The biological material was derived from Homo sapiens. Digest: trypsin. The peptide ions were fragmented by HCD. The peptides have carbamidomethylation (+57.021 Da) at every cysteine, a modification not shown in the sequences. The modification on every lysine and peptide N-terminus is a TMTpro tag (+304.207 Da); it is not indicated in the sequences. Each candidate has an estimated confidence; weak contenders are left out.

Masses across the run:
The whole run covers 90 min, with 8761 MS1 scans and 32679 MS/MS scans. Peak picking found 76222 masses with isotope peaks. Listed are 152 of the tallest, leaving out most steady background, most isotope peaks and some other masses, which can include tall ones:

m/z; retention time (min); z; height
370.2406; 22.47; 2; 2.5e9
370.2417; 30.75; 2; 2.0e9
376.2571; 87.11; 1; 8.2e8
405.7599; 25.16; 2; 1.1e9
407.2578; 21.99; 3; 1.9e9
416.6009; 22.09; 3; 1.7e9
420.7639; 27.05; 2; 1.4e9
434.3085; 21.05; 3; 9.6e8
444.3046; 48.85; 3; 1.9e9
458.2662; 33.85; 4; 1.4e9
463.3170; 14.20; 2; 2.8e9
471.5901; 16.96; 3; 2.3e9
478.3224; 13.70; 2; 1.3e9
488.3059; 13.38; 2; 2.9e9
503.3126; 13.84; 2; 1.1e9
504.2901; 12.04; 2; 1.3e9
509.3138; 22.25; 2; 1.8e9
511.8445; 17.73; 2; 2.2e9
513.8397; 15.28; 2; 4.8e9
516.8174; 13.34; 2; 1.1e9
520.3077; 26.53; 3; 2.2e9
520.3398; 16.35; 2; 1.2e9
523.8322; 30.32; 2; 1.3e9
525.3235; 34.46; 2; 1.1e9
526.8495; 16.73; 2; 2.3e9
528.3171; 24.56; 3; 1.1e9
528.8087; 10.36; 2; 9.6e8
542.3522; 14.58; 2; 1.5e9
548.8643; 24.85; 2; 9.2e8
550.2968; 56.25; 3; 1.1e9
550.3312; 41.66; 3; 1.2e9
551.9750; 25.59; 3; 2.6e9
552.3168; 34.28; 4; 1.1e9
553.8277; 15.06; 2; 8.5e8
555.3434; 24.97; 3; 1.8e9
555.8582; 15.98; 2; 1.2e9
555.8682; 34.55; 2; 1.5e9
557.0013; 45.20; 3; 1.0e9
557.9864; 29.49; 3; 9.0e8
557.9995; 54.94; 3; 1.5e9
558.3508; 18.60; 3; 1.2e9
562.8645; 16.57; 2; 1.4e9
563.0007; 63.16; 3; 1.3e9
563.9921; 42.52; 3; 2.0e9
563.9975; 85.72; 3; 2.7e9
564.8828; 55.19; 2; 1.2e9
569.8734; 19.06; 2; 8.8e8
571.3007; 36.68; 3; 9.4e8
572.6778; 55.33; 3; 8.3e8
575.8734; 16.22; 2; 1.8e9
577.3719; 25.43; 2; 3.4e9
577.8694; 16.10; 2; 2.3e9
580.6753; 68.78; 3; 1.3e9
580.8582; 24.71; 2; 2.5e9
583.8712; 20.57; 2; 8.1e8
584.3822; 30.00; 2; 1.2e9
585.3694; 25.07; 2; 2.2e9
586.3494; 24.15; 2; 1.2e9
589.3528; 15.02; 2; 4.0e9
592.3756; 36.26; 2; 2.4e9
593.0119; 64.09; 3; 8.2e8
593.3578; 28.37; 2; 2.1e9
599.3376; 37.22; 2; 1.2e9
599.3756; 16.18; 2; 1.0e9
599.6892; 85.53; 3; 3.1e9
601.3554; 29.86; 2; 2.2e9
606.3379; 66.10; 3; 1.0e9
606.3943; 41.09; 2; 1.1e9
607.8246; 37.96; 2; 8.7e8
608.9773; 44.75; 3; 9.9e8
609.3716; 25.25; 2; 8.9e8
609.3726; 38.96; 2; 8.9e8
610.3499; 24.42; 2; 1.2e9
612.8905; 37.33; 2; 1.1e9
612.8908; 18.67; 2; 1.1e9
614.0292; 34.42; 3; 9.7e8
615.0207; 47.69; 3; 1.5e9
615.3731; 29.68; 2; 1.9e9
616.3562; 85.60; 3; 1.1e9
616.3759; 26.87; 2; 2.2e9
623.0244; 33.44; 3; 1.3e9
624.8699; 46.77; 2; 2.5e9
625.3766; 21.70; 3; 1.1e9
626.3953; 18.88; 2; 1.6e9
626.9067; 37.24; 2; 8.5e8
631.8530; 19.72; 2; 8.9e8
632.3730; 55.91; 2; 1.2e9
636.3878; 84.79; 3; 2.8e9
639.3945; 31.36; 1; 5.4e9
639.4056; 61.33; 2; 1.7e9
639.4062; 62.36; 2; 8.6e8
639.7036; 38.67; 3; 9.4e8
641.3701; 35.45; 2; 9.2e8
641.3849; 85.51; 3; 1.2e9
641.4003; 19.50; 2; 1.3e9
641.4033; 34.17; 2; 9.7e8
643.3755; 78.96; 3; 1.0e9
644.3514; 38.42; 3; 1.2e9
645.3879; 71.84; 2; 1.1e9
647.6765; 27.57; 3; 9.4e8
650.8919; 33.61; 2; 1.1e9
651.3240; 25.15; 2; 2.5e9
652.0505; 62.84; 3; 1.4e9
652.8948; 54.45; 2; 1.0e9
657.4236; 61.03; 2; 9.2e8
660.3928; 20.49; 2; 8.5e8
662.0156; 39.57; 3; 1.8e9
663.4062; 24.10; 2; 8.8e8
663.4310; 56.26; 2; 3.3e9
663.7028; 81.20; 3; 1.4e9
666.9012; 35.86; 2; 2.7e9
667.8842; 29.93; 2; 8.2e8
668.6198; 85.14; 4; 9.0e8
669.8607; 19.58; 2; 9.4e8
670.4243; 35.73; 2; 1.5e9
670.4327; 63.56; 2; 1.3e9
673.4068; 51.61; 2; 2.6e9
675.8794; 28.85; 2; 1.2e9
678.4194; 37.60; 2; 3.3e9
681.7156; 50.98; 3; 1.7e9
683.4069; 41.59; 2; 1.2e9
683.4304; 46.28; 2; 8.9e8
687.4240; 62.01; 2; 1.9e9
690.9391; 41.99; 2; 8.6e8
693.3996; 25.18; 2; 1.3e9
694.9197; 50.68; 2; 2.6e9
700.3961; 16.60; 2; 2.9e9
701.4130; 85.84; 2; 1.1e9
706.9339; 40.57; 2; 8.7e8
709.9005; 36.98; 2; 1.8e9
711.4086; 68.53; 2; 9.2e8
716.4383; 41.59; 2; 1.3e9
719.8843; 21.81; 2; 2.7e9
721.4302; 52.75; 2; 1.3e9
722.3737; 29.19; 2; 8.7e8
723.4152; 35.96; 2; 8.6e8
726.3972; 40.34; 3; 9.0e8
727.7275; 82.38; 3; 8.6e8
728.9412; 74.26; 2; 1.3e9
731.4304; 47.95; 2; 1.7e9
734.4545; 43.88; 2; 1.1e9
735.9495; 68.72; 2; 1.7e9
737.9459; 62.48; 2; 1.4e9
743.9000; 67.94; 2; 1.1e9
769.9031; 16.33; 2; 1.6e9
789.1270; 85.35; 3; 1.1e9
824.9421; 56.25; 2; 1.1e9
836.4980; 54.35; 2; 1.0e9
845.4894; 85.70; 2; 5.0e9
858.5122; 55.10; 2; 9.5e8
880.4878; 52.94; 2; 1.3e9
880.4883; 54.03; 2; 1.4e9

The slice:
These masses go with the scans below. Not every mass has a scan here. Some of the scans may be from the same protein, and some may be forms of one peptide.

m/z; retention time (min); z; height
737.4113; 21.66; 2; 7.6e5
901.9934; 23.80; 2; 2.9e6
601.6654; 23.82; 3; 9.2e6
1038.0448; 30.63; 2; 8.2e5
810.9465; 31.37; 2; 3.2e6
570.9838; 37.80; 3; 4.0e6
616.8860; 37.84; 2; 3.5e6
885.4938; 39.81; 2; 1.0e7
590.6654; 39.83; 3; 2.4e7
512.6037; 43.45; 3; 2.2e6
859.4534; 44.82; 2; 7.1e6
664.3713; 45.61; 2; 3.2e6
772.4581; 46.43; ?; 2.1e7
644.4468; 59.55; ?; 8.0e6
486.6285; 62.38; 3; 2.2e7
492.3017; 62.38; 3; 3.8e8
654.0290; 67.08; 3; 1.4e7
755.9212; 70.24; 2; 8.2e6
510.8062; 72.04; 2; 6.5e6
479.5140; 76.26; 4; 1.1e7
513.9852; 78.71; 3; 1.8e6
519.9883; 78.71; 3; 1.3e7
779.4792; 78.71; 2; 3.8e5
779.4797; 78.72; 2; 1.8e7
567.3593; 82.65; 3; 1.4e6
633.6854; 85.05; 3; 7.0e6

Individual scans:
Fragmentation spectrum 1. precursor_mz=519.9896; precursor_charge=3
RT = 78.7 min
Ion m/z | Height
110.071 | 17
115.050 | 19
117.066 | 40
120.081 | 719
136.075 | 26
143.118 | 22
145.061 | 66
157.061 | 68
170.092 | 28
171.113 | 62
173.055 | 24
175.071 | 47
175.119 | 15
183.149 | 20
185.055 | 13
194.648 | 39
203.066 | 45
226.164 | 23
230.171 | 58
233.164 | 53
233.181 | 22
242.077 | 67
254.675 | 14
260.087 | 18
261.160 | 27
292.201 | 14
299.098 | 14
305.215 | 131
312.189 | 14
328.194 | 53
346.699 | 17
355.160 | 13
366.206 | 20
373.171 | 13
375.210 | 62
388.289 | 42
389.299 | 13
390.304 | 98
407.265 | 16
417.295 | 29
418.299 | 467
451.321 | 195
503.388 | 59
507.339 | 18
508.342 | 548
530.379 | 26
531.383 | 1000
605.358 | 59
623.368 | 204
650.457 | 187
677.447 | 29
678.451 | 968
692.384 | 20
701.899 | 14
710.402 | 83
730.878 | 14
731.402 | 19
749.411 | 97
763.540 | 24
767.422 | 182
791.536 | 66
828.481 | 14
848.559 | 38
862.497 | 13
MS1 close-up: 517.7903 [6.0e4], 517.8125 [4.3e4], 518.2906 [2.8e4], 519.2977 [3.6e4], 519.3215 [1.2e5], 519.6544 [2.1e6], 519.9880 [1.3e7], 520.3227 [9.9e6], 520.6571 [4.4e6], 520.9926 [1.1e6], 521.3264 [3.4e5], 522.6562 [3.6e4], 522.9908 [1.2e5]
Fragment matches: y1 +K 451.32, y1²⁺ 226.16, y2 +G 508.34, y2²⁺ 254.68, y3 +D 623.37, y3²⁺ 312.19, y4 +S 710.40, y5 +G 767.42, b1 +L 418.30, b2 +L 531.38, b3 +F 678.45, b4 +L 791.54, b5 +G 848.56, y3-H2O 605.36, y4-H2O²⁺ 346.70, y5-H2O 749.41, y5-H2O²⁺ 375.21, y6-H2O 862.50, a1 390.30, a2 503.39, a3 650.46, a4 763.54, internal-GS-CO 117.07, internal-LG-CO 143.12, internal-GS 145.06, internal-LG 171.11, internal-DG 173.06, internal-SD-CO 175.07, internal-SD-H2O 185.06, internal-SD 203.07, internal-LF-CO 233.16, internal-GSD-H2O 242.08, internal-GSD 260.09, internal-LF 261.16, internal-LGSD 373.17, immonium F 120.08, tag ion 305.22
ID: LLFLGSDGK (99%)

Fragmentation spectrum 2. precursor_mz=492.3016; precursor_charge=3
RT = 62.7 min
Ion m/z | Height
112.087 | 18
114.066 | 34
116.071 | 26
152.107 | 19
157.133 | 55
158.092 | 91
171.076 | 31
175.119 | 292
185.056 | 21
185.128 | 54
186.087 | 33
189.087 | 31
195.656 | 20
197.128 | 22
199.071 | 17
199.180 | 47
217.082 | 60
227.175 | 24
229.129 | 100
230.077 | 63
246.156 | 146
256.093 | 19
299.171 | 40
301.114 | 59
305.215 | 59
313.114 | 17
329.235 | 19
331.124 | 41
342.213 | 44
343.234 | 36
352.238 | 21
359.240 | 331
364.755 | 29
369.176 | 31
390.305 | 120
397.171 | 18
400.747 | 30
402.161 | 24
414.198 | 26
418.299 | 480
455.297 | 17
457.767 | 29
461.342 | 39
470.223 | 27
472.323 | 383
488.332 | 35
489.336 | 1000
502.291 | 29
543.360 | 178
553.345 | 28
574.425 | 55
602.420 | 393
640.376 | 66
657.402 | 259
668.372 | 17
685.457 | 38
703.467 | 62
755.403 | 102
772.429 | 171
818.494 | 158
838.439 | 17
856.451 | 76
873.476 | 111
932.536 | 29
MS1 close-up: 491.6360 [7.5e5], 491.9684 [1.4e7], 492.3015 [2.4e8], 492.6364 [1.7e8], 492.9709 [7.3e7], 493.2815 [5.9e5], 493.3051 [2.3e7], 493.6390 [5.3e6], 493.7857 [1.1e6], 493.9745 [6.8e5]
Fragment matches: y1 +R 175.12, y2 +A 246.16, y3 +I 359.24, y4 +L 472.32, y5 +A 543.36, y6 +N 657.40, y7 +D 772.43, y8 +T 873.48, b1 +I 418.30, b2 +A 489.34, b3 +L 602.42, b4 +T 703.47, b5 +D 818.49, b6 +N 932.54, y1-NH3 158.09, y2-NH3 229.13, y3-NH3 342.21, y4-NH3 455.30, y6-NH3 640.38, y7-NH3 755.40, y8-NH3 856.45, b4-H2O 685.46, a1 390.31, a2 461.34, a3 574.43, internal-AL-CO 157.13, internal-AL 185.13, internal-NA 186.09, internal-TD-CO 189.09, internal-TD-H2O 199.07, internal-LI-CO 199.18, internal-TD 217.08, internal-LI 227.18, internal-DN 230.08, internal-NAL 299.17, internal-DNA 301.11, internal-TDN-H2O 313.11, internal-TDN 331.12, internal-TDNA 402.16, internal-DNAL 414.20, immonium R-NH3 112.09, tag ion 305.22
ID: IALTDNALIAR (99%)

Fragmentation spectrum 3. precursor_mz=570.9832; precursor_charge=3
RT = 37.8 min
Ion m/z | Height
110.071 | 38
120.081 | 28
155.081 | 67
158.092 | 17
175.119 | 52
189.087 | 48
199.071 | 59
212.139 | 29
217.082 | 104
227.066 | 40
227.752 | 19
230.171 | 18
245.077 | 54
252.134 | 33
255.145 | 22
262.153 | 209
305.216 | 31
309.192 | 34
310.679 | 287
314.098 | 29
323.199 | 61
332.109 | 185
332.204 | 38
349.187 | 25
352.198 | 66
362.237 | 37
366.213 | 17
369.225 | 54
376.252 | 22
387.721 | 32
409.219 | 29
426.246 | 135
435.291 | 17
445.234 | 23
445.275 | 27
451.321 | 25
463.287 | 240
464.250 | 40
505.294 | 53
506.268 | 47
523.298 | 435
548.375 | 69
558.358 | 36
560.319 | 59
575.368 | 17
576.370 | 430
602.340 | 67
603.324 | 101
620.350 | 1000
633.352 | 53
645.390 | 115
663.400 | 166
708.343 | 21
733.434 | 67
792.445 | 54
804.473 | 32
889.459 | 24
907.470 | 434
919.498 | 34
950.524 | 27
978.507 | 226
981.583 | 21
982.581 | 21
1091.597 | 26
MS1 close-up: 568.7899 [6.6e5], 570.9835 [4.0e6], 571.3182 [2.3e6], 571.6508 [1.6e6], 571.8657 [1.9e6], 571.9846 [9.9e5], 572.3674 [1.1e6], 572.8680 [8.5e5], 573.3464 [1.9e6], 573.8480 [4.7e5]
Fragment matches: y1 +R 175.12, y3 +PP 369.23, y4 +G 426.25, y5 +P 523.30, y5²⁺ 262.15, y6 +P 620.35, y6²⁺ 310.68, y7 +L 733.43, y8 +A 804.47, y9 +D 919.50, b1 +G 362.24, b2 +T 463.29, b3 +I 576.37, b4 +S 663.40, b5 +E 792.45, b6 +D 907.47, b7 +A 978.51, b8 +L 1091.60, y1-NH3 158.09, y2-NH3 255.15, y3-NH3 352.20, y4-NH3 409.22, y5-NH3 506.27, y6-NH3 603.32, b2-H2O 445.28, b3-H2O 558.36, b4-H2O 645.39, b6-H2O 889.46, a2 435.29, a3 548.38, internal-PG 155.08, internal-SE-CO 189.09, internal-SE-H2O 199.07, internal-SE 217.08, internal-ED-H2O 227.07, internal-ED 245.08, internal-PPG 252.13, internal-SED-H2O 314.10, internal-SED 332.11, internal-PPGP 349.19, tag ion 305.22
ID: GTISEDALPPGPPR (99%)

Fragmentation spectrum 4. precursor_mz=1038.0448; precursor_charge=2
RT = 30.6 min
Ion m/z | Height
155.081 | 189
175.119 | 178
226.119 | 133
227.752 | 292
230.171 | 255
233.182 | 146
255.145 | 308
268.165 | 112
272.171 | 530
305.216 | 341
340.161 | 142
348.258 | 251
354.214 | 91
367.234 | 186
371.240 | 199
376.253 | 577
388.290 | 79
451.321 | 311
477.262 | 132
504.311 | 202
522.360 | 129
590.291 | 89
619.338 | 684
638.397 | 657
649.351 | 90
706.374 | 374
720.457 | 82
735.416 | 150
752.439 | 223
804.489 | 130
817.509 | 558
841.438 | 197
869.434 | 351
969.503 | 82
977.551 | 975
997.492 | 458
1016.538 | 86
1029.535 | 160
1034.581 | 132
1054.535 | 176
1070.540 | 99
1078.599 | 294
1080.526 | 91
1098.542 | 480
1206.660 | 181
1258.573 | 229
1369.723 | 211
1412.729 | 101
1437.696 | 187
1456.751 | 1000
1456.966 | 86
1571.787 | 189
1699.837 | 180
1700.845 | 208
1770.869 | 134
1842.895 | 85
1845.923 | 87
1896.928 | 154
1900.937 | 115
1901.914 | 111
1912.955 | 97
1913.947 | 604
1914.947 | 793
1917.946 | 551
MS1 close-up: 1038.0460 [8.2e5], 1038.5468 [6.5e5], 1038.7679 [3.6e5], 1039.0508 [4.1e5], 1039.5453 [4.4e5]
Fragment matches: y1 +R 175.12, y2 +P 272.17, y3 +V 371.24, y6 +PGI 638.40, y7 +N 752.44, y9 +PQ 977.55, y10 +T 1078.60, y11 +Q 1206.66, y12 +Y 1369.72, y13 +S 1456.75, y14 +D 1571.79, y15 +Q 1699.84, b1 +A 376.25, b2 +Q 504.31, b3 +D 619.34, b4 +S 706.37, b5 +Y 869.43, b6 +Q 997.49, b7 +T 1098.54, b10 +PQN 1437.70, y2-NH3 255.15, y3-NH3 354.21, y7-NH3 735.42, b7-H2O 1080.53, a1 348.26, a5 841.44, a6 969.50, a7 1070.54, p-NH3²⁺ 1029.54, internal-PG 155.08, internal-PQ 226.12, internal-PGI 268.17, internal-PQN 340.16, internal-PGIV 367.23, tag ion 305.22, y15+i 1700.85
ID: AQDSYQTPQNPGIVPR (99%)

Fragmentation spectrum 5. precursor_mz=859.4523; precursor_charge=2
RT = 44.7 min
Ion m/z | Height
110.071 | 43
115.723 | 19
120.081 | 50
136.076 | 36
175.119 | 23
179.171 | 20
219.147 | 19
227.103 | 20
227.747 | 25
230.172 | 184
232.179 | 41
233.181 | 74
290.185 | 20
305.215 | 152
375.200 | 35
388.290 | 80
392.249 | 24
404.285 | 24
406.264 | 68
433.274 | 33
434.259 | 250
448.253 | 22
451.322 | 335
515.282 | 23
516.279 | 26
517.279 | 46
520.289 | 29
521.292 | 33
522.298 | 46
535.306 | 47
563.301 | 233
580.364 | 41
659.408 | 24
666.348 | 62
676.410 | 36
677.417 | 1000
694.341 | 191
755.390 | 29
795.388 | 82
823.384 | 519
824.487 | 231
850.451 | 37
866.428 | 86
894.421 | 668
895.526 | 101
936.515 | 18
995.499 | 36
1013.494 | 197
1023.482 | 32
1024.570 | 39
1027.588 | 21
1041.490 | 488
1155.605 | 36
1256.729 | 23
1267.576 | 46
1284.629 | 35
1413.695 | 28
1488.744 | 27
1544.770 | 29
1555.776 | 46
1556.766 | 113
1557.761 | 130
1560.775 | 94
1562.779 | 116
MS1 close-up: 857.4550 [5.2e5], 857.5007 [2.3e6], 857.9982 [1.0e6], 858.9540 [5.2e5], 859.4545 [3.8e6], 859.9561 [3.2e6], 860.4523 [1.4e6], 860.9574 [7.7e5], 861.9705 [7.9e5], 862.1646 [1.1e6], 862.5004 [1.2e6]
Fragment matches: y1 +K 451.32, y2 +E 580.36, y3 +P 677.42, y4 +F 824.49, y5 +A 895.53, y6 +E 1024.57, y7 +M 1155.61, b1 +E 434.26, b2 +E 563.30, b3 +M 694.34, b4 +E 823.38, b5 +A 894.42, b6 +F 1041.49, b8 +PE 1267.58, y3-H2O 659.41, b6-H2O 1023.48, a1 406.26, a2 535.31, a3 666.35, a4 795.39, a5 866.43, a6 1013.49, p-H2O²⁺ 850.45, internal-PE 227.10, immonium F 120.08, tag ion 305.22
ID: EEMEAFPEK (99%)

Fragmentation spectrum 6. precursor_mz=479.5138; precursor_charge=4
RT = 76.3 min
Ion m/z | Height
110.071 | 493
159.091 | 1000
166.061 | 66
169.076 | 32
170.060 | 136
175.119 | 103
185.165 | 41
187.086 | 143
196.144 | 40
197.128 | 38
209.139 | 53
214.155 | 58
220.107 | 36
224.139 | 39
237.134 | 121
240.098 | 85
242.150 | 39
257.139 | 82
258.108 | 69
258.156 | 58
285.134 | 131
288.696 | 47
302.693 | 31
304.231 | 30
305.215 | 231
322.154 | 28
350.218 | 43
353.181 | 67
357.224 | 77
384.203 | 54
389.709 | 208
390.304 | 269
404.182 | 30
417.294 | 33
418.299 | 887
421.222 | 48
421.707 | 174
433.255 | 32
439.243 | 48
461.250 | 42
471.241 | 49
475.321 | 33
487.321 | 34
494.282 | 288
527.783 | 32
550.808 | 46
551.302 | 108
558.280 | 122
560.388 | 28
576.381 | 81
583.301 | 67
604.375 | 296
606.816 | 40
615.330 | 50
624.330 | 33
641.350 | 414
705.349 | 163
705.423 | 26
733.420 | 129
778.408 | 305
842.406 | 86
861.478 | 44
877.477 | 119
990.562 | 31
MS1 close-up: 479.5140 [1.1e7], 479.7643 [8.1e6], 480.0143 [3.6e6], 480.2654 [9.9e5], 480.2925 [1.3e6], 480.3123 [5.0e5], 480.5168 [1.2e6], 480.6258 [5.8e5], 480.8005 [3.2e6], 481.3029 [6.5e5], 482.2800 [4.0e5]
Fragment matches: y1 +R 175.12, y2 +M(+15.99) 322.15, y3 +V 421.22, y4 +H 558.28, y5 +F 705.35, y5²⁺ 353.18, y6 +H 842.41, y6²⁺ 421.71, y7²⁺ +V 471.24, y8²⁺ +L 527.78, b1 +L 418.30, b2 +W 604.38, b3 +E 733.42, b4 +Q 861.48, y2-CH4SO 258.16, y3-CH4SO 357.22, y4-CH4SO 494.28, y5-CH4SO 641.35, y6-CH4SO 778.41, y6-CH4SO²⁺ 389.71, y7-CH4SO 877.48, y7-CH4SO²⁺ 439.24, y8-CH4SO 990.56, y9-NH3²⁺ 583.30, a1 390.30, a2 576.38, a3 705.42, internal-VH-CO 209.14, internal-QL-CO 214.16, internal-VH 237.13, internal-EQ-H2O 240.10, internal-QL 242.15, internal-HF-CO 257.14, internal-EQ 258.11, internal-HF 285.13, internal-LVH 350.22, internal-VHF 384.20, immonium H 110.07, immonium W 159.09, tag ion 305.22
ID: LWEQLVHFHVM(+15.99)R (99%)

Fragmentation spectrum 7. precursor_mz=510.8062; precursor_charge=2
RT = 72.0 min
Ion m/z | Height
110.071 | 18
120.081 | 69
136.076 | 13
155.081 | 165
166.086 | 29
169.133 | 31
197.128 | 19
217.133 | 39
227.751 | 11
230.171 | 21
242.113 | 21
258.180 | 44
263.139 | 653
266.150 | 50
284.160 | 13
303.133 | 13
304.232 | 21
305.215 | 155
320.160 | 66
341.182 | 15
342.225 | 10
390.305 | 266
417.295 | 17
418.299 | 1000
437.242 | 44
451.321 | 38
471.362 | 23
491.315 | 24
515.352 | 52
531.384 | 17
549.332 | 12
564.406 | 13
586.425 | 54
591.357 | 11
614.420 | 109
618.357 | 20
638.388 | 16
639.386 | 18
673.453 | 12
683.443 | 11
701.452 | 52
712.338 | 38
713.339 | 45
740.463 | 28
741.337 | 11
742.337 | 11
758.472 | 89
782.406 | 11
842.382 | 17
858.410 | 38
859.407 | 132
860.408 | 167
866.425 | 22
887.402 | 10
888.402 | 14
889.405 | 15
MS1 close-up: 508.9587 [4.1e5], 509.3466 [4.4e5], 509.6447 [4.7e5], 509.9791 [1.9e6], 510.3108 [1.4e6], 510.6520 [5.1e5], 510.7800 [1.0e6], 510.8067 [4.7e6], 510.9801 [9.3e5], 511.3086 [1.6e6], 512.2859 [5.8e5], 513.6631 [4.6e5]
Fragment matches: y1 +F 166.09, y2 +P 263.14, y3 +G 320.16, b1 +I 418.30, b2 +P 515.35, b3 +V 614.42, b4 +S 701.45, b5 +G 758.47, b4-H2O 683.44, b5-H2O 740.46, a1 390.31, a3 586.43, a4 673.45, internal-GP 155.08, internal-PV-CO 169.13, internal-PV 197.13, internal-SGP 242.11, internal-PVS-H2O 266.15, internal-PVS 284.16, internal-PVSG 341.18, immonium F 120.08, tag ion 305.22
ID: IPVSGPF (98%)

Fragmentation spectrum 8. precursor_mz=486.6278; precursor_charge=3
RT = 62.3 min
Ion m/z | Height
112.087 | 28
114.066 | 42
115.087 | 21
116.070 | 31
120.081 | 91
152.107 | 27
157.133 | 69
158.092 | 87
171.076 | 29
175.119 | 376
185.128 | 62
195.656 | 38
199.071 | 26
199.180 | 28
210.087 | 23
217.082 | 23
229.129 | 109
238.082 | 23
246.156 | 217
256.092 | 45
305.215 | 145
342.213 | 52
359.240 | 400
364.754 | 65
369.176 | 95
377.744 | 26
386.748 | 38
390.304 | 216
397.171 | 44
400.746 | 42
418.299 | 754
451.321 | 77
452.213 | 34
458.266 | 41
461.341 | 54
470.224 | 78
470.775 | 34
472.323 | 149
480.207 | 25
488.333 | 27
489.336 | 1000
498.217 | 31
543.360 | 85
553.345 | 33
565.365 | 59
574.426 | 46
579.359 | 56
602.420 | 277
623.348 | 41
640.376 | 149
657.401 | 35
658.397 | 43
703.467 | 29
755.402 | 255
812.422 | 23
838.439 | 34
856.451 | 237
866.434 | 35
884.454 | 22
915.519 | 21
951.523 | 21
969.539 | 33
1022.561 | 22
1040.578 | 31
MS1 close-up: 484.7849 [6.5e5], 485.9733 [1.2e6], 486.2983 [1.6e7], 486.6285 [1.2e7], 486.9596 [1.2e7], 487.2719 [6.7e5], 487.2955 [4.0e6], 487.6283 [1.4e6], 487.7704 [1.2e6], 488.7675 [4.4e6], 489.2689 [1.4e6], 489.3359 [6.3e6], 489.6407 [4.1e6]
Against scan 2, this peptide measures about 17.02 Da lighter. The peaks in common include that scan's b2, b3, b4, y1, y2, y3, y4 and y5. Moved by the same mass: scan 2's b6 to 915.52, y6 to 640.38, y7 to 755.40, y8 to 856.45.
Fragment matches: y1 +R 175.12, y2 +A 246.16, y3 +I 359.24, y4 +L 472.32, y5 +A 543.36, y6 +N(-17.03) 640.38, y7 +D 755.40, y8 +T 856.45, y9 +L 969.54, y10 +A 1040.58, b1 +I 418.30, b2 +A 489.34, b3 +L 602.42, b4 +T 703.47, b6 +DN(-17.03) 915.52, y1-NH3 158.09, y2-NH3 229.13, y3-NH3 342.21, y6-NH3 623.35, y8-H2O 838.44, y9-H2O 951.52, y10-H2O 1022.56, a1 390.30, a2 461.34, a3 574.43, internal-AL-CO 157.13, internal-AL 185.13, internal-TD-H2O 199.07, internal-TD 217.08, internal-DN(-17.03)AL 397.17, immonium R-NH3 112.09, tag ion 305.22
ID: IALTDN(-17.03)ALIAR (75%)

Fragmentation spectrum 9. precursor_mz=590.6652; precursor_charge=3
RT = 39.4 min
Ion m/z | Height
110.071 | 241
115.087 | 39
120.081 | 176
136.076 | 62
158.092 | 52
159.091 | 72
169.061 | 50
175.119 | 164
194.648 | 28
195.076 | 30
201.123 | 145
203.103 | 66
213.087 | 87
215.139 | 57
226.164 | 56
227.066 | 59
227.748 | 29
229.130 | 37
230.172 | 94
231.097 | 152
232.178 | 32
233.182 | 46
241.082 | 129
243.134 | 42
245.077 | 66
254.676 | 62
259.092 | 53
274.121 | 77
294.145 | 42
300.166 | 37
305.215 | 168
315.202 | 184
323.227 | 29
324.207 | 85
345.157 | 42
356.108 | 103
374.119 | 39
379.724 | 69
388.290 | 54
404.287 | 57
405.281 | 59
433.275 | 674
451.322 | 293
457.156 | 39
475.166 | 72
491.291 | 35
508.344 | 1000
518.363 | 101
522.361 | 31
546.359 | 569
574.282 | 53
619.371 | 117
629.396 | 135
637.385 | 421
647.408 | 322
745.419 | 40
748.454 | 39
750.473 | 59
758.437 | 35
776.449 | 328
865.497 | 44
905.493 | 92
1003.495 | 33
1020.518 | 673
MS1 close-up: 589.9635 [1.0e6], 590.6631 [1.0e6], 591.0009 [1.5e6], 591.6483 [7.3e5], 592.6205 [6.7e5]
Fragment matches: y1 +K 451.32, y1²⁺ 226.16, y2 +G 508.34, y2²⁺ 254.68, y3 +E 637.39, y4 +L 750.47, y5 +D 865.50, b1 +Q 433.28, b2 +I 546.36, b3 +T 647.41, b4 +E 776.45, b5 +E 905.49, b6 +D 1020.52, y3-H2O 619.37, b3-H2O 629.40, b4-H2O 758.44, b6-NH3 1003.50, a1 405.28, a2 518.36, a4 748.45, internal-TE-CO 203.10, internal-TE-H2O 213.09, internal-IT 215.14, internal-ED-H2O 227.07, internal-TE 231.10, internal-EE-H2O 241.08, internal-LE 243.13, internal-ED 245.08, internal-EE 259.09, internal-EED-H2O 356.11, internal-EED 374.12, internal-TEED 475.17, tag ion 305.22
ID: QITEEDLEGK (99%)

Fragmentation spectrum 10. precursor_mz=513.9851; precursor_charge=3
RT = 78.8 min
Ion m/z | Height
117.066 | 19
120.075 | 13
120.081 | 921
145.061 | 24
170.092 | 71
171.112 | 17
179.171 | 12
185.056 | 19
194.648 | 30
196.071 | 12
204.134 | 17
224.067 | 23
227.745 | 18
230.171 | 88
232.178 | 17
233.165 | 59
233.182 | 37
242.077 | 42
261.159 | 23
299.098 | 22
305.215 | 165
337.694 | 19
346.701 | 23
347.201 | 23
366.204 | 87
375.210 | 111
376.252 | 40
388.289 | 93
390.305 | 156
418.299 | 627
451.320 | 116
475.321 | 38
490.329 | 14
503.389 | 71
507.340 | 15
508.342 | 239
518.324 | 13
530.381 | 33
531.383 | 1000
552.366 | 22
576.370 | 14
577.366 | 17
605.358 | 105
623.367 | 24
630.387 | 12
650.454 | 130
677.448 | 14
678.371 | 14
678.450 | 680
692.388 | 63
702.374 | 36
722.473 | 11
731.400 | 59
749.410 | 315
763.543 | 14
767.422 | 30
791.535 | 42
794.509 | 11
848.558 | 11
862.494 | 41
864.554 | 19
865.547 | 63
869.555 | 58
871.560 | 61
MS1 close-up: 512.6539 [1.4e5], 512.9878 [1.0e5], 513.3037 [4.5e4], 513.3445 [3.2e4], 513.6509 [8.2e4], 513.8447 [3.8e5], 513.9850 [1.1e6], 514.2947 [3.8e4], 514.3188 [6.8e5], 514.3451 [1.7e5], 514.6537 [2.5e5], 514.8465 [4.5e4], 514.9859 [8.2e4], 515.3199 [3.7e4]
Relative to scan 1, the neutral mass is about 18.01 Da lighter. Recurring here: scan 1's b1, b2, b3, b4, b5, y1, y2 and y3. Moved by the same mass: scan 1's y4 to 692.39, y5 to 749.41.
Fragment matches: y1 +K 451.32, y2 +G 508.34, y3 +D 623.37, y4 +S(-18.01) 692.39, y4²⁺ 346.70, y5 +G 749.41, y5²⁺ 375.21, y6 +L 862.49, b1 +L 418.30, b2 +L 531.38, b3 +F 678.45, b4 +L 791.54, b5 +G 848.56, y2-H2O 490.33, y3-H2O 605.36, y4-H2O²⁺ 337.69, y5-H2O 731.40, y5-H2O²⁺ 366.20, a1 390.31, a2 503.39, a3 650.45, a4 763.54, internal-LG 171.11, internal-S(-18.01)D 185.06, internal-GS(-18.01)D-H2O 224.07, internal-LF-CO 233.17, internal-GS(-18.01)D 242.08, internal-LF 261.16, internal-GS(-18.01)DG 299.10, immonium F 120.08, tag ion 305.22
ID: LLFLGS(-18.01)DGK (65%) or LLFLGSD(-18.01)GK (25%)
The doubt is over which residue is modified.

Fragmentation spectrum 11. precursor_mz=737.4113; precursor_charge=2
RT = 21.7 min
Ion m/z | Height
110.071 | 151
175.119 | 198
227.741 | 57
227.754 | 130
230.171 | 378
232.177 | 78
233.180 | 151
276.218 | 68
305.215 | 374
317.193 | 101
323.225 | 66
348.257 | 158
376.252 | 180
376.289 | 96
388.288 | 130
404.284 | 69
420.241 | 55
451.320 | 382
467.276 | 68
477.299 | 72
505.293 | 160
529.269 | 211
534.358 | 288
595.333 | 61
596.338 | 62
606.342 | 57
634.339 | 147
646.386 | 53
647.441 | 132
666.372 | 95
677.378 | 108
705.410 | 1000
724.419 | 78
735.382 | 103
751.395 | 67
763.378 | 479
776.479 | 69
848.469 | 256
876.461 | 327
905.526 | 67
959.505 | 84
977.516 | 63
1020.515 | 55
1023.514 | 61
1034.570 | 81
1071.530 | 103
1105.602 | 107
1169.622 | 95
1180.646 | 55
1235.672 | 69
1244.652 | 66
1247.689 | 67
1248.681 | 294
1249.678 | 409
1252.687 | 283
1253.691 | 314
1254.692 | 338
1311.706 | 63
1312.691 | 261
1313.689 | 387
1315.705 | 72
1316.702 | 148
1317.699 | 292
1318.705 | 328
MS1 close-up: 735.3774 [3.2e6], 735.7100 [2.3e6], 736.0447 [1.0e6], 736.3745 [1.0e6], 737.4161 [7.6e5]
Fragment matches: y1 +K 451.32, b1 +A 376.25, b2 +E 505.29, b3 +E 634.34, b4 +E 763.38, b5 +I 876.46, b6 +M(+15.99) 1023.51, y2-CH4SO 534.36, y3-CH4SO 647.44, y4-CH4SO 776.48, y5-CH4SO 905.53, y6-CH4SO 1034.57, b6-CH4SO 959.51, a1 348.26, a2 477.30, a3 606.34, a4 735.38, a5 848.47, p-CH4SO²⁺ 705.41, tag ion 305.22
ID: AEEEIM(+15.99)K (99%)

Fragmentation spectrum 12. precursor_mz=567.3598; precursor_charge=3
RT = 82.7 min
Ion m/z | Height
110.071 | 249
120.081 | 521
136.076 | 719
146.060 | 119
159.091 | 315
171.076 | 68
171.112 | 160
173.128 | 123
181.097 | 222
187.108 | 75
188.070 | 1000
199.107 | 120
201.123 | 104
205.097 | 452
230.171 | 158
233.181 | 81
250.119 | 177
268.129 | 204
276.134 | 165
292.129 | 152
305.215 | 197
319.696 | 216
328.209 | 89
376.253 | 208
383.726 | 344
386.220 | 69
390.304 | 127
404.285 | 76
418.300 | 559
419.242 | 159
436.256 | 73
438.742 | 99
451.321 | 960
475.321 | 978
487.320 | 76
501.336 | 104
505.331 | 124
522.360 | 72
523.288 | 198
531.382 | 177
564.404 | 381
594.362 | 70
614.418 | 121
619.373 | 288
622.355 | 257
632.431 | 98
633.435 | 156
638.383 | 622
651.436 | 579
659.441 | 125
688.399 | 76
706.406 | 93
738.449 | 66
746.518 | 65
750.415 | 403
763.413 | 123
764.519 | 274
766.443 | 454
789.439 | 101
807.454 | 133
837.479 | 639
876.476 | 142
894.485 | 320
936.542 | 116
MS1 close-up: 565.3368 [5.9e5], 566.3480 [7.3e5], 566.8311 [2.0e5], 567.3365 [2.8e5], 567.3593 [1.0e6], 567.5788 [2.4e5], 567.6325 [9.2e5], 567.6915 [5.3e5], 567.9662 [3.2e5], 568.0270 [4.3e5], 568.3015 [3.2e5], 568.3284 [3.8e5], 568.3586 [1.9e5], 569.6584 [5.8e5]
Fragment matches: y1 +K 451.32, y2 +L 564.40, y3 +S 651.44, y4 +L 764.52, b1 +A 376.25, b2 +V 475.32, b3 +Y 638.38, b4 +Q 766.44, b5 +A 837.48, b6 +V 936.54, a4 738.45, immonium Y 136.08, tag ion 305.22
ID: AVYQAVLSLK (99%)

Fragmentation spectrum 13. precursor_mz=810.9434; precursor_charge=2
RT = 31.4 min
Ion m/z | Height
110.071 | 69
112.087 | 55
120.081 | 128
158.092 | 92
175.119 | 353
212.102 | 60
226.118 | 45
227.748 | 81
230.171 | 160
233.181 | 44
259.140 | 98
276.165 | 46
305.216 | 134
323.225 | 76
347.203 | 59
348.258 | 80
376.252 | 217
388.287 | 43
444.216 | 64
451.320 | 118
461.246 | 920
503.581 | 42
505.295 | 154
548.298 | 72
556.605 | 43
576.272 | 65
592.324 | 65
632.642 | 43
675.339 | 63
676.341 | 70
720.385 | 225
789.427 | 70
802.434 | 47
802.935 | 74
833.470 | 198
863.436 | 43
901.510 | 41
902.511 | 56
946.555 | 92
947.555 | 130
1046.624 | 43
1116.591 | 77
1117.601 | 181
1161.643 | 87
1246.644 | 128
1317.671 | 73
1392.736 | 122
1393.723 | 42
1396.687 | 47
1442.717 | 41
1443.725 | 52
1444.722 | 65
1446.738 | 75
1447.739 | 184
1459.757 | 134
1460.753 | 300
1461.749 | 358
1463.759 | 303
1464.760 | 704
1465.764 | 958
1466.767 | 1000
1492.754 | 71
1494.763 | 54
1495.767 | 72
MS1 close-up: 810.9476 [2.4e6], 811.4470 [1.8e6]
Fragment matches: y1 +R 175.12, y2 +T 276.17, y3 +A 347.20, y4 +N 461.25, y5 +D 576.27, y6 +V 675.34, y8 +LI 901.51, y10 +SQ 1116.59, b1 +A 376.25, b2 +E 505.30, b3 +S 592.32, b4 +Q 720.39, b5 +L 833.47, b6 +I 946.56, y1-NH3 158.09, y2-NH3 259.14, y4-NH3 444.22, a1 348.26, p-NH3²⁺ 802.43, immonium R-NH3 112.09, tag ion 305.22, p-NH3²⁺+i 802.94
ID: AESQLIVDNATR (90%)

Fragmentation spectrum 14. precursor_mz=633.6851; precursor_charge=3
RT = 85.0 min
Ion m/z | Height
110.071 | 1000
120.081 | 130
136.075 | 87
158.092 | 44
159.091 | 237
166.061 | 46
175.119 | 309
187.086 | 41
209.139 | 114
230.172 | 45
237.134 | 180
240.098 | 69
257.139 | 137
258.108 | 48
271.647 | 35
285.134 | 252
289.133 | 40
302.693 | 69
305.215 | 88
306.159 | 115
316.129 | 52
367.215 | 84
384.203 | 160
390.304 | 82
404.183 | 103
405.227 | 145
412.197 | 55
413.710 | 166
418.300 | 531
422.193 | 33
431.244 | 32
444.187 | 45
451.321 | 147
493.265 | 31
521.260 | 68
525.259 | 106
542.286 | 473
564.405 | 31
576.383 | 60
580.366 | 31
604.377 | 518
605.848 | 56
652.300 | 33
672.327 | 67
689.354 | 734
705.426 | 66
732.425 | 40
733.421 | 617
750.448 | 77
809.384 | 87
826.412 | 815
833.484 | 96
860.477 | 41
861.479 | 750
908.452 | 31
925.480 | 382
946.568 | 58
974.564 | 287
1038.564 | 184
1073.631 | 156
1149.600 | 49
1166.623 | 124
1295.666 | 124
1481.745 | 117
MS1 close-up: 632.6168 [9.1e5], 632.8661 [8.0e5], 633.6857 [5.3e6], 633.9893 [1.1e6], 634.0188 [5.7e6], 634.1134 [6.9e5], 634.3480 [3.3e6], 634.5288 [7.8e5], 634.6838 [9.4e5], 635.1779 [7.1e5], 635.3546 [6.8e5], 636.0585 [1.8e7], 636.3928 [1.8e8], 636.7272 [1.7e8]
Relative to scan 6, this peptide measures about 15.99 Da lighter. Recurring here: that scan's b1, b2, b3, b4 and y1. Moved by the same mass: scan 6's y2 to 306.16, y3 to 405.23, y4 to 542.29, y5 to 689.35, y6 to 826.41.
Fragment matches: y1 +R 175.12, y2 +M 306.16, y3 +V 405.23, y4 +H 542.29, y4²⁺ 271.65, y5 +F 689.35, y6 +H 826.41, y6²⁺ 413.71, y7 +V 925.48, y8 +L 1038.56, y9 +Q 1166.62, y10 +E 1295.67, y11 +W 1481.75, b1 +L 418.30, b2 +W 604.38, b3 +E 733.42, b4 +Q 861.48, b5 +L 974.56, b6 +V 1073.63, b7²⁺ +H 605.85, y1-NH3 158.09, y2-NH3 289.13, y4-NH3 525.26, y5-NH3 672.33, y6-NH3 809.38, y7-NH3 908.45, y9-NH3 1149.60, a1 390.30, a2 576.38, a3 705.43, a4 833.48, a5 946.57, internal-VH-CO 209.14, internal-VH 237.13, internal-EQ-H2O 240.10, internal-HF-CO 257.14, internal-EQ 258.11, internal-HF 285.13, internal-WE 316.13, internal-VHF 384.20, internal-HFH 422.19, internal-WEQ 444.19, internal-VHFH 521.26, immonium H 110.07, immonium F 120.08, immonium W 159.09, tag ion 305.22
ID: LWEQLVHFHVMR (99%)

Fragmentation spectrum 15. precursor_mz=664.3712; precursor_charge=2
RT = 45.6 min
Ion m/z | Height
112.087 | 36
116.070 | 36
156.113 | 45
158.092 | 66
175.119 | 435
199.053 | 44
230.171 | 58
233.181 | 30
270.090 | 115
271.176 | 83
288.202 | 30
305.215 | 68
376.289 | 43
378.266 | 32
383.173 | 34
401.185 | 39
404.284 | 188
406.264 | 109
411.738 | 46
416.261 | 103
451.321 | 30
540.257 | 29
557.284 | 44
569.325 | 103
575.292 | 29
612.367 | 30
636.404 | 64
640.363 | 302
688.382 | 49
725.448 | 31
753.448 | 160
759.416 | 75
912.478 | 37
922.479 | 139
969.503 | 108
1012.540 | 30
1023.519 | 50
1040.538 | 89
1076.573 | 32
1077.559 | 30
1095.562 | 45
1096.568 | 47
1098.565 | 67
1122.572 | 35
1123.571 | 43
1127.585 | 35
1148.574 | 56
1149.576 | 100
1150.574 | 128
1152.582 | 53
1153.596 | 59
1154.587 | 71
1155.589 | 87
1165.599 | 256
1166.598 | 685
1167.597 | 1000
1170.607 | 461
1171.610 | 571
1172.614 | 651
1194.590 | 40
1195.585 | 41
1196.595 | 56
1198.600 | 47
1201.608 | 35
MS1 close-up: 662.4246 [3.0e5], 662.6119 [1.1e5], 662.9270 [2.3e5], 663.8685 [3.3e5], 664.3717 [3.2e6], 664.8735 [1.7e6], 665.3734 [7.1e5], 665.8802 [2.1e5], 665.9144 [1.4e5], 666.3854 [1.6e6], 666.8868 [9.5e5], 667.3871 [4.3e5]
Fragment matches: y1 +R 175.12, y2 +L 288.20, y6 759.42, y7 +Y 922.48, b1 +T 406.26, b2 +Y 569.33, b5 +RED 969.50, b6 +A 1040.54, y1-NH3 158.09, y2-NH3 271.18, b6-NH3 1023.52, a1 378.27, a6 1012.54, immonium R-NH3 112.09, tag ion 305.22
ID: TYREDALR (95%)

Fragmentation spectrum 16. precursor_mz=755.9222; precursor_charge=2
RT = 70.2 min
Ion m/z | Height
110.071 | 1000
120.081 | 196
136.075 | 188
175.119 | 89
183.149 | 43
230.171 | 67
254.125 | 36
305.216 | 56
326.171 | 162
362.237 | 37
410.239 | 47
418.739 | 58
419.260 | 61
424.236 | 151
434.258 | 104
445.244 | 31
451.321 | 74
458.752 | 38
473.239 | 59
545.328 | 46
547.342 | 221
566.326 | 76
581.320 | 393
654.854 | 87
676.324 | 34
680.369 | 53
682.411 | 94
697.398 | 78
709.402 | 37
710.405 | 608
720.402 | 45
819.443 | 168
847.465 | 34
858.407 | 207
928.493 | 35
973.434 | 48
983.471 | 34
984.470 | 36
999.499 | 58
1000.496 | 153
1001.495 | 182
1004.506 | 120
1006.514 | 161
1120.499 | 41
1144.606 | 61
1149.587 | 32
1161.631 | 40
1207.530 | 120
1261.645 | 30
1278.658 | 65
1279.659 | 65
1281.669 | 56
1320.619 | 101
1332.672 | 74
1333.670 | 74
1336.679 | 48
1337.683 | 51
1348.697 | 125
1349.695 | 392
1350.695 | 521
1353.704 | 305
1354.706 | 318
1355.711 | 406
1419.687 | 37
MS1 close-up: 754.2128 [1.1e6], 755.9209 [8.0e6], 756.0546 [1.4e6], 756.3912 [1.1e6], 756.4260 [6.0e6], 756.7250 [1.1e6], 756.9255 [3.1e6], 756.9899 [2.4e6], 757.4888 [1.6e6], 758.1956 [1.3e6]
Fragment matches: b1 +G 362.24, b2 +G 419.26, b3 +F 566.33, b4 +N 680.37, b5²⁺ +R 418.74, b8 +PLD 1161.63, b8²⁺ 581.32, b9²⁺ +F 654.85, y8-NH3 928.49, b5-NH3 819.44, b6-NH3²⁺ 458.75, b8-NH3 1144.61, immonium F 120.08, tag ion 305.22
ID: GGFNRPLDFIA (99%)
Further peaks fit a co-eluting peptide: ELYHVISFDGSYVNYR, charge 3, m/z 756.05; its peaks: y1 175.12, b2 547.34, b3 710.41, b4 847.47, y7 858.41, y8 973.43, y9 1120.50, y11 1320.62, y12 1419.69

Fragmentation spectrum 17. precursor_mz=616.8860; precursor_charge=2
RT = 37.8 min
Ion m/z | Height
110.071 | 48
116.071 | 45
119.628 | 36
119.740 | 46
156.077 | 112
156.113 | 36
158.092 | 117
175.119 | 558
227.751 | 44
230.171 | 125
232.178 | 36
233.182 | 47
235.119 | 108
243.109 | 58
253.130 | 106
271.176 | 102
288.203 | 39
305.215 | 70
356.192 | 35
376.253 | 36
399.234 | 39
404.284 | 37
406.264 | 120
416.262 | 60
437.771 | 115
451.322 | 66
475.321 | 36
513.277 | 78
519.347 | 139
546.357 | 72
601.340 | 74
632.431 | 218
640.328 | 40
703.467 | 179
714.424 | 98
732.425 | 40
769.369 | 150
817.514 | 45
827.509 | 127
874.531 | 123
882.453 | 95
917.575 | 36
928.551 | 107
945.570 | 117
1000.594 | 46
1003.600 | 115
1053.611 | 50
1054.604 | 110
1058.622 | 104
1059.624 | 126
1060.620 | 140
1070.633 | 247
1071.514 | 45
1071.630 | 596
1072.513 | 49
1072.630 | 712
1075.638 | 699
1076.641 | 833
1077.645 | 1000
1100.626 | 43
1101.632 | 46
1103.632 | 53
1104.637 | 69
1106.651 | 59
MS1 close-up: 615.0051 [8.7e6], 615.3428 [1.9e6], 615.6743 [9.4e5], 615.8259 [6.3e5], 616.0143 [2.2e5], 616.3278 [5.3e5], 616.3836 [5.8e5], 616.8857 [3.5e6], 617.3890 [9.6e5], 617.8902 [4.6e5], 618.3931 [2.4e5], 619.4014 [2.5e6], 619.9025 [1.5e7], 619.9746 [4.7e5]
Fragment matches: y1 +R 175.12, y2 +L 288.20, y4 +GA 416.26, y6 +AN 601.34, y7 +L 714.42, y8 +I 827.51, b1 +T 406.26, b2 +I 519.35, b3 +L 632.43, b4 +A 703.47, b5 +N 817.51, b6 +G 874.53, b7 +A 945.57, y1-NH3 158.09, y2-NH3 271.18, y4-NH3 399.23, y5-NH3 513.28, b7-NH3 928.55, a7 917.58, internal-ANG 243.11, internal-LANG 356.19, tag ion 305.22
ID: TILANGALR (99%)

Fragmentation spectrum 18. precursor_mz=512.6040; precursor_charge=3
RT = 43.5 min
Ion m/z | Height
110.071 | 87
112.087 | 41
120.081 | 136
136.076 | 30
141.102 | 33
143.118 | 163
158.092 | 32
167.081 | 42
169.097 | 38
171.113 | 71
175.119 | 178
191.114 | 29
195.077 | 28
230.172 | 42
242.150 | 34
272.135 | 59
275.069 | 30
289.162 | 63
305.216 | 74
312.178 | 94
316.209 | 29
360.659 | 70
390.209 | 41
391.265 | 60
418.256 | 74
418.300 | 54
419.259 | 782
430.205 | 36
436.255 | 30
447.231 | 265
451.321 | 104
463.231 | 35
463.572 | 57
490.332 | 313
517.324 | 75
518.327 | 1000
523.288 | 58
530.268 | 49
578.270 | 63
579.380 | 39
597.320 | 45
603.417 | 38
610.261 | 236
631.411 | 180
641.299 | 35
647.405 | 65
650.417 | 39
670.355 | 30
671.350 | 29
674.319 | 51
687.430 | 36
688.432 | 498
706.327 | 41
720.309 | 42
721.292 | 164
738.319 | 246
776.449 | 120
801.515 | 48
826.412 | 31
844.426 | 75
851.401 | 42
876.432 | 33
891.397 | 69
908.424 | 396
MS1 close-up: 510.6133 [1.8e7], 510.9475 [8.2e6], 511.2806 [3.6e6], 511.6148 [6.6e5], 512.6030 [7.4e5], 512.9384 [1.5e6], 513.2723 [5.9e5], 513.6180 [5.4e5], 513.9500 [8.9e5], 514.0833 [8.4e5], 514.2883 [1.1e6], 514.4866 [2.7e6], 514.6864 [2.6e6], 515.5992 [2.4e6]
Fragment matches: none made
ID: not identified

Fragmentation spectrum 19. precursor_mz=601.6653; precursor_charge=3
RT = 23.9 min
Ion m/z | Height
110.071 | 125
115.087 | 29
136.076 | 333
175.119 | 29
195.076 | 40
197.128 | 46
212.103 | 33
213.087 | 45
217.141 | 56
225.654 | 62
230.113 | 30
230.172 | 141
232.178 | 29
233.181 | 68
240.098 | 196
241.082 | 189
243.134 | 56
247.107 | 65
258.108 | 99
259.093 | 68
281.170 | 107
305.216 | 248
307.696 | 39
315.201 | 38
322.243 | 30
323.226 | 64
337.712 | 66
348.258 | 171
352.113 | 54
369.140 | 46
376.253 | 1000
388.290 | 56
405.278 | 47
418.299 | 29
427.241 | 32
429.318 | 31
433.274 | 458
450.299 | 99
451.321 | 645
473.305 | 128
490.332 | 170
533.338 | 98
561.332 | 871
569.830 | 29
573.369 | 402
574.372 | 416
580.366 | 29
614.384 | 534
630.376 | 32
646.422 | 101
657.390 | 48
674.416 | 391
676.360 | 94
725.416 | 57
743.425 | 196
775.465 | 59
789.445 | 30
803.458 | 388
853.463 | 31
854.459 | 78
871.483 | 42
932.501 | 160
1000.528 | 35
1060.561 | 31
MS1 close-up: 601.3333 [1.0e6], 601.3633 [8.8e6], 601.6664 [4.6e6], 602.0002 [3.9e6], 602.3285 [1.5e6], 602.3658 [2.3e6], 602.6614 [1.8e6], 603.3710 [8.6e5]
Fragment matches: y1 +K 451.32, y2 +Y 614.38, y2²⁺ 307.70, y3 +E 743.43, y4 +Q 871.48, y5 +E 1000.53, b1 +Q 433.27, b2 +Q 561.33, b3 +L 674.42, b4 +E 803.46, b5 +E 932.50, b6 +Q 1060.56, y3-H2O 725.42, y4-NH3 854.46, y4-H2O²⁺ 427.24, b3-NH3 657.39, a1 405.28, a2 533.34, a3 646.42, a4 775.47, internal-EQ-CO 230.11, internal-EQ-H2O 240.10, internal-EE-H2O 241.08, internal-LE 243.13, internal-EQ 258.11, internal-EE 259.09, immonium Y 136.08, tag ion 305.22
ID: QQLEEQEYK (99%)

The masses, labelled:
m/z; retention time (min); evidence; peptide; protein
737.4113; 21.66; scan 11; AEEEIM(+15.99)K; IGF2BP3
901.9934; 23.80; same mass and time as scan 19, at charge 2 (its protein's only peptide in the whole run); QQLEEQEYK; CDK5RAP2 (rests on one peptide)
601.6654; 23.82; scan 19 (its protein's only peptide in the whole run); QQLEEQEYK; CDK5RAP2 (rests on one peptide)
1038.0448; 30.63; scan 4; AQDSYQTPQNPGIVPR; SMG1
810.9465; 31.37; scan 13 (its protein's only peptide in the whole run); AESQLIVDNATR; HELB (rests on one peptide)
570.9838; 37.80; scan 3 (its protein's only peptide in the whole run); GTISEDALPPGPPR; SIPA1 (rests on one peptide)
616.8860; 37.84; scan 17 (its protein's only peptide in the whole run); TILANGALR; EIF2B2 (rests on one peptide)
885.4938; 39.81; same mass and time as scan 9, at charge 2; QITEEDLEGK; SNRNP27
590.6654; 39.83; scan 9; QITEEDLEGK; SNRNP27
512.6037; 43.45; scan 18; unassigned; -
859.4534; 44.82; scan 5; EEMEAFPEK; PSMG4
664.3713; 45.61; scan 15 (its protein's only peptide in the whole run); TYREDALR; ARHGEF40 (rests on one peptide)
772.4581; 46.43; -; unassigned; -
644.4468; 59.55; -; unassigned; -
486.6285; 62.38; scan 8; IALTDN(-17.03)ALIAR (uncertain); RPL7, if the peptide is right
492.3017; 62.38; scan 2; IALTDNALIAR; RPL7
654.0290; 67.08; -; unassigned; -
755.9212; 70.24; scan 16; GGFNRPLDFIA; SNRNP27
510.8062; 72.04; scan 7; IPVSGPF; IGF2BP3
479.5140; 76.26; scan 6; LWEQLVHFHVM(+15.99)R; PSMG4
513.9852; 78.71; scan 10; LLFLGS(-18.01)DGK (site uncertain); SMG1
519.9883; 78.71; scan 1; LLFLGSDGK; SMG1
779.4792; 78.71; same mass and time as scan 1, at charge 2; LLFLGSDGK; SMG1
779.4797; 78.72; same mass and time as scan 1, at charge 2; LLFLGSDGK; SMG1
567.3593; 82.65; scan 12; AVYQAVLSLK; SMG1
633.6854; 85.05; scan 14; LWEQLVHFHVMR; PSMG4

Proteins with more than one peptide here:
- Scans 1, 4, 10 and 12: 3 peptides of Serine/threonine-protein kinase SMG1 (SMG1, Q96Q15). These scans cover residues 547-556, 2140-2148 and 2233-2248 of its 3661 residues.
- Scans 5, 6 and 14: 2 peptides of Proteasome assembly chaperone 4 (PSMG4, Q5JS54). These scans cover residues 21-32 and 114-122 of its 123 residues.
- Scans 7 and 11: 2 peptides of Insulin-like growth factor 2 mRNA-binding protein 3 (IGF2BP3, O00425). These scans cover residues 27-33 and 339-345 of its 579 residues.
- Scans 9 and 16: 2 peptides of U4/U6.U5 small nuclear ribonucleoprotein 27 kDa protein (SNRNP27, Q8WVK2). These scans cover residues 87-96 and 145-155 of its 155 residues.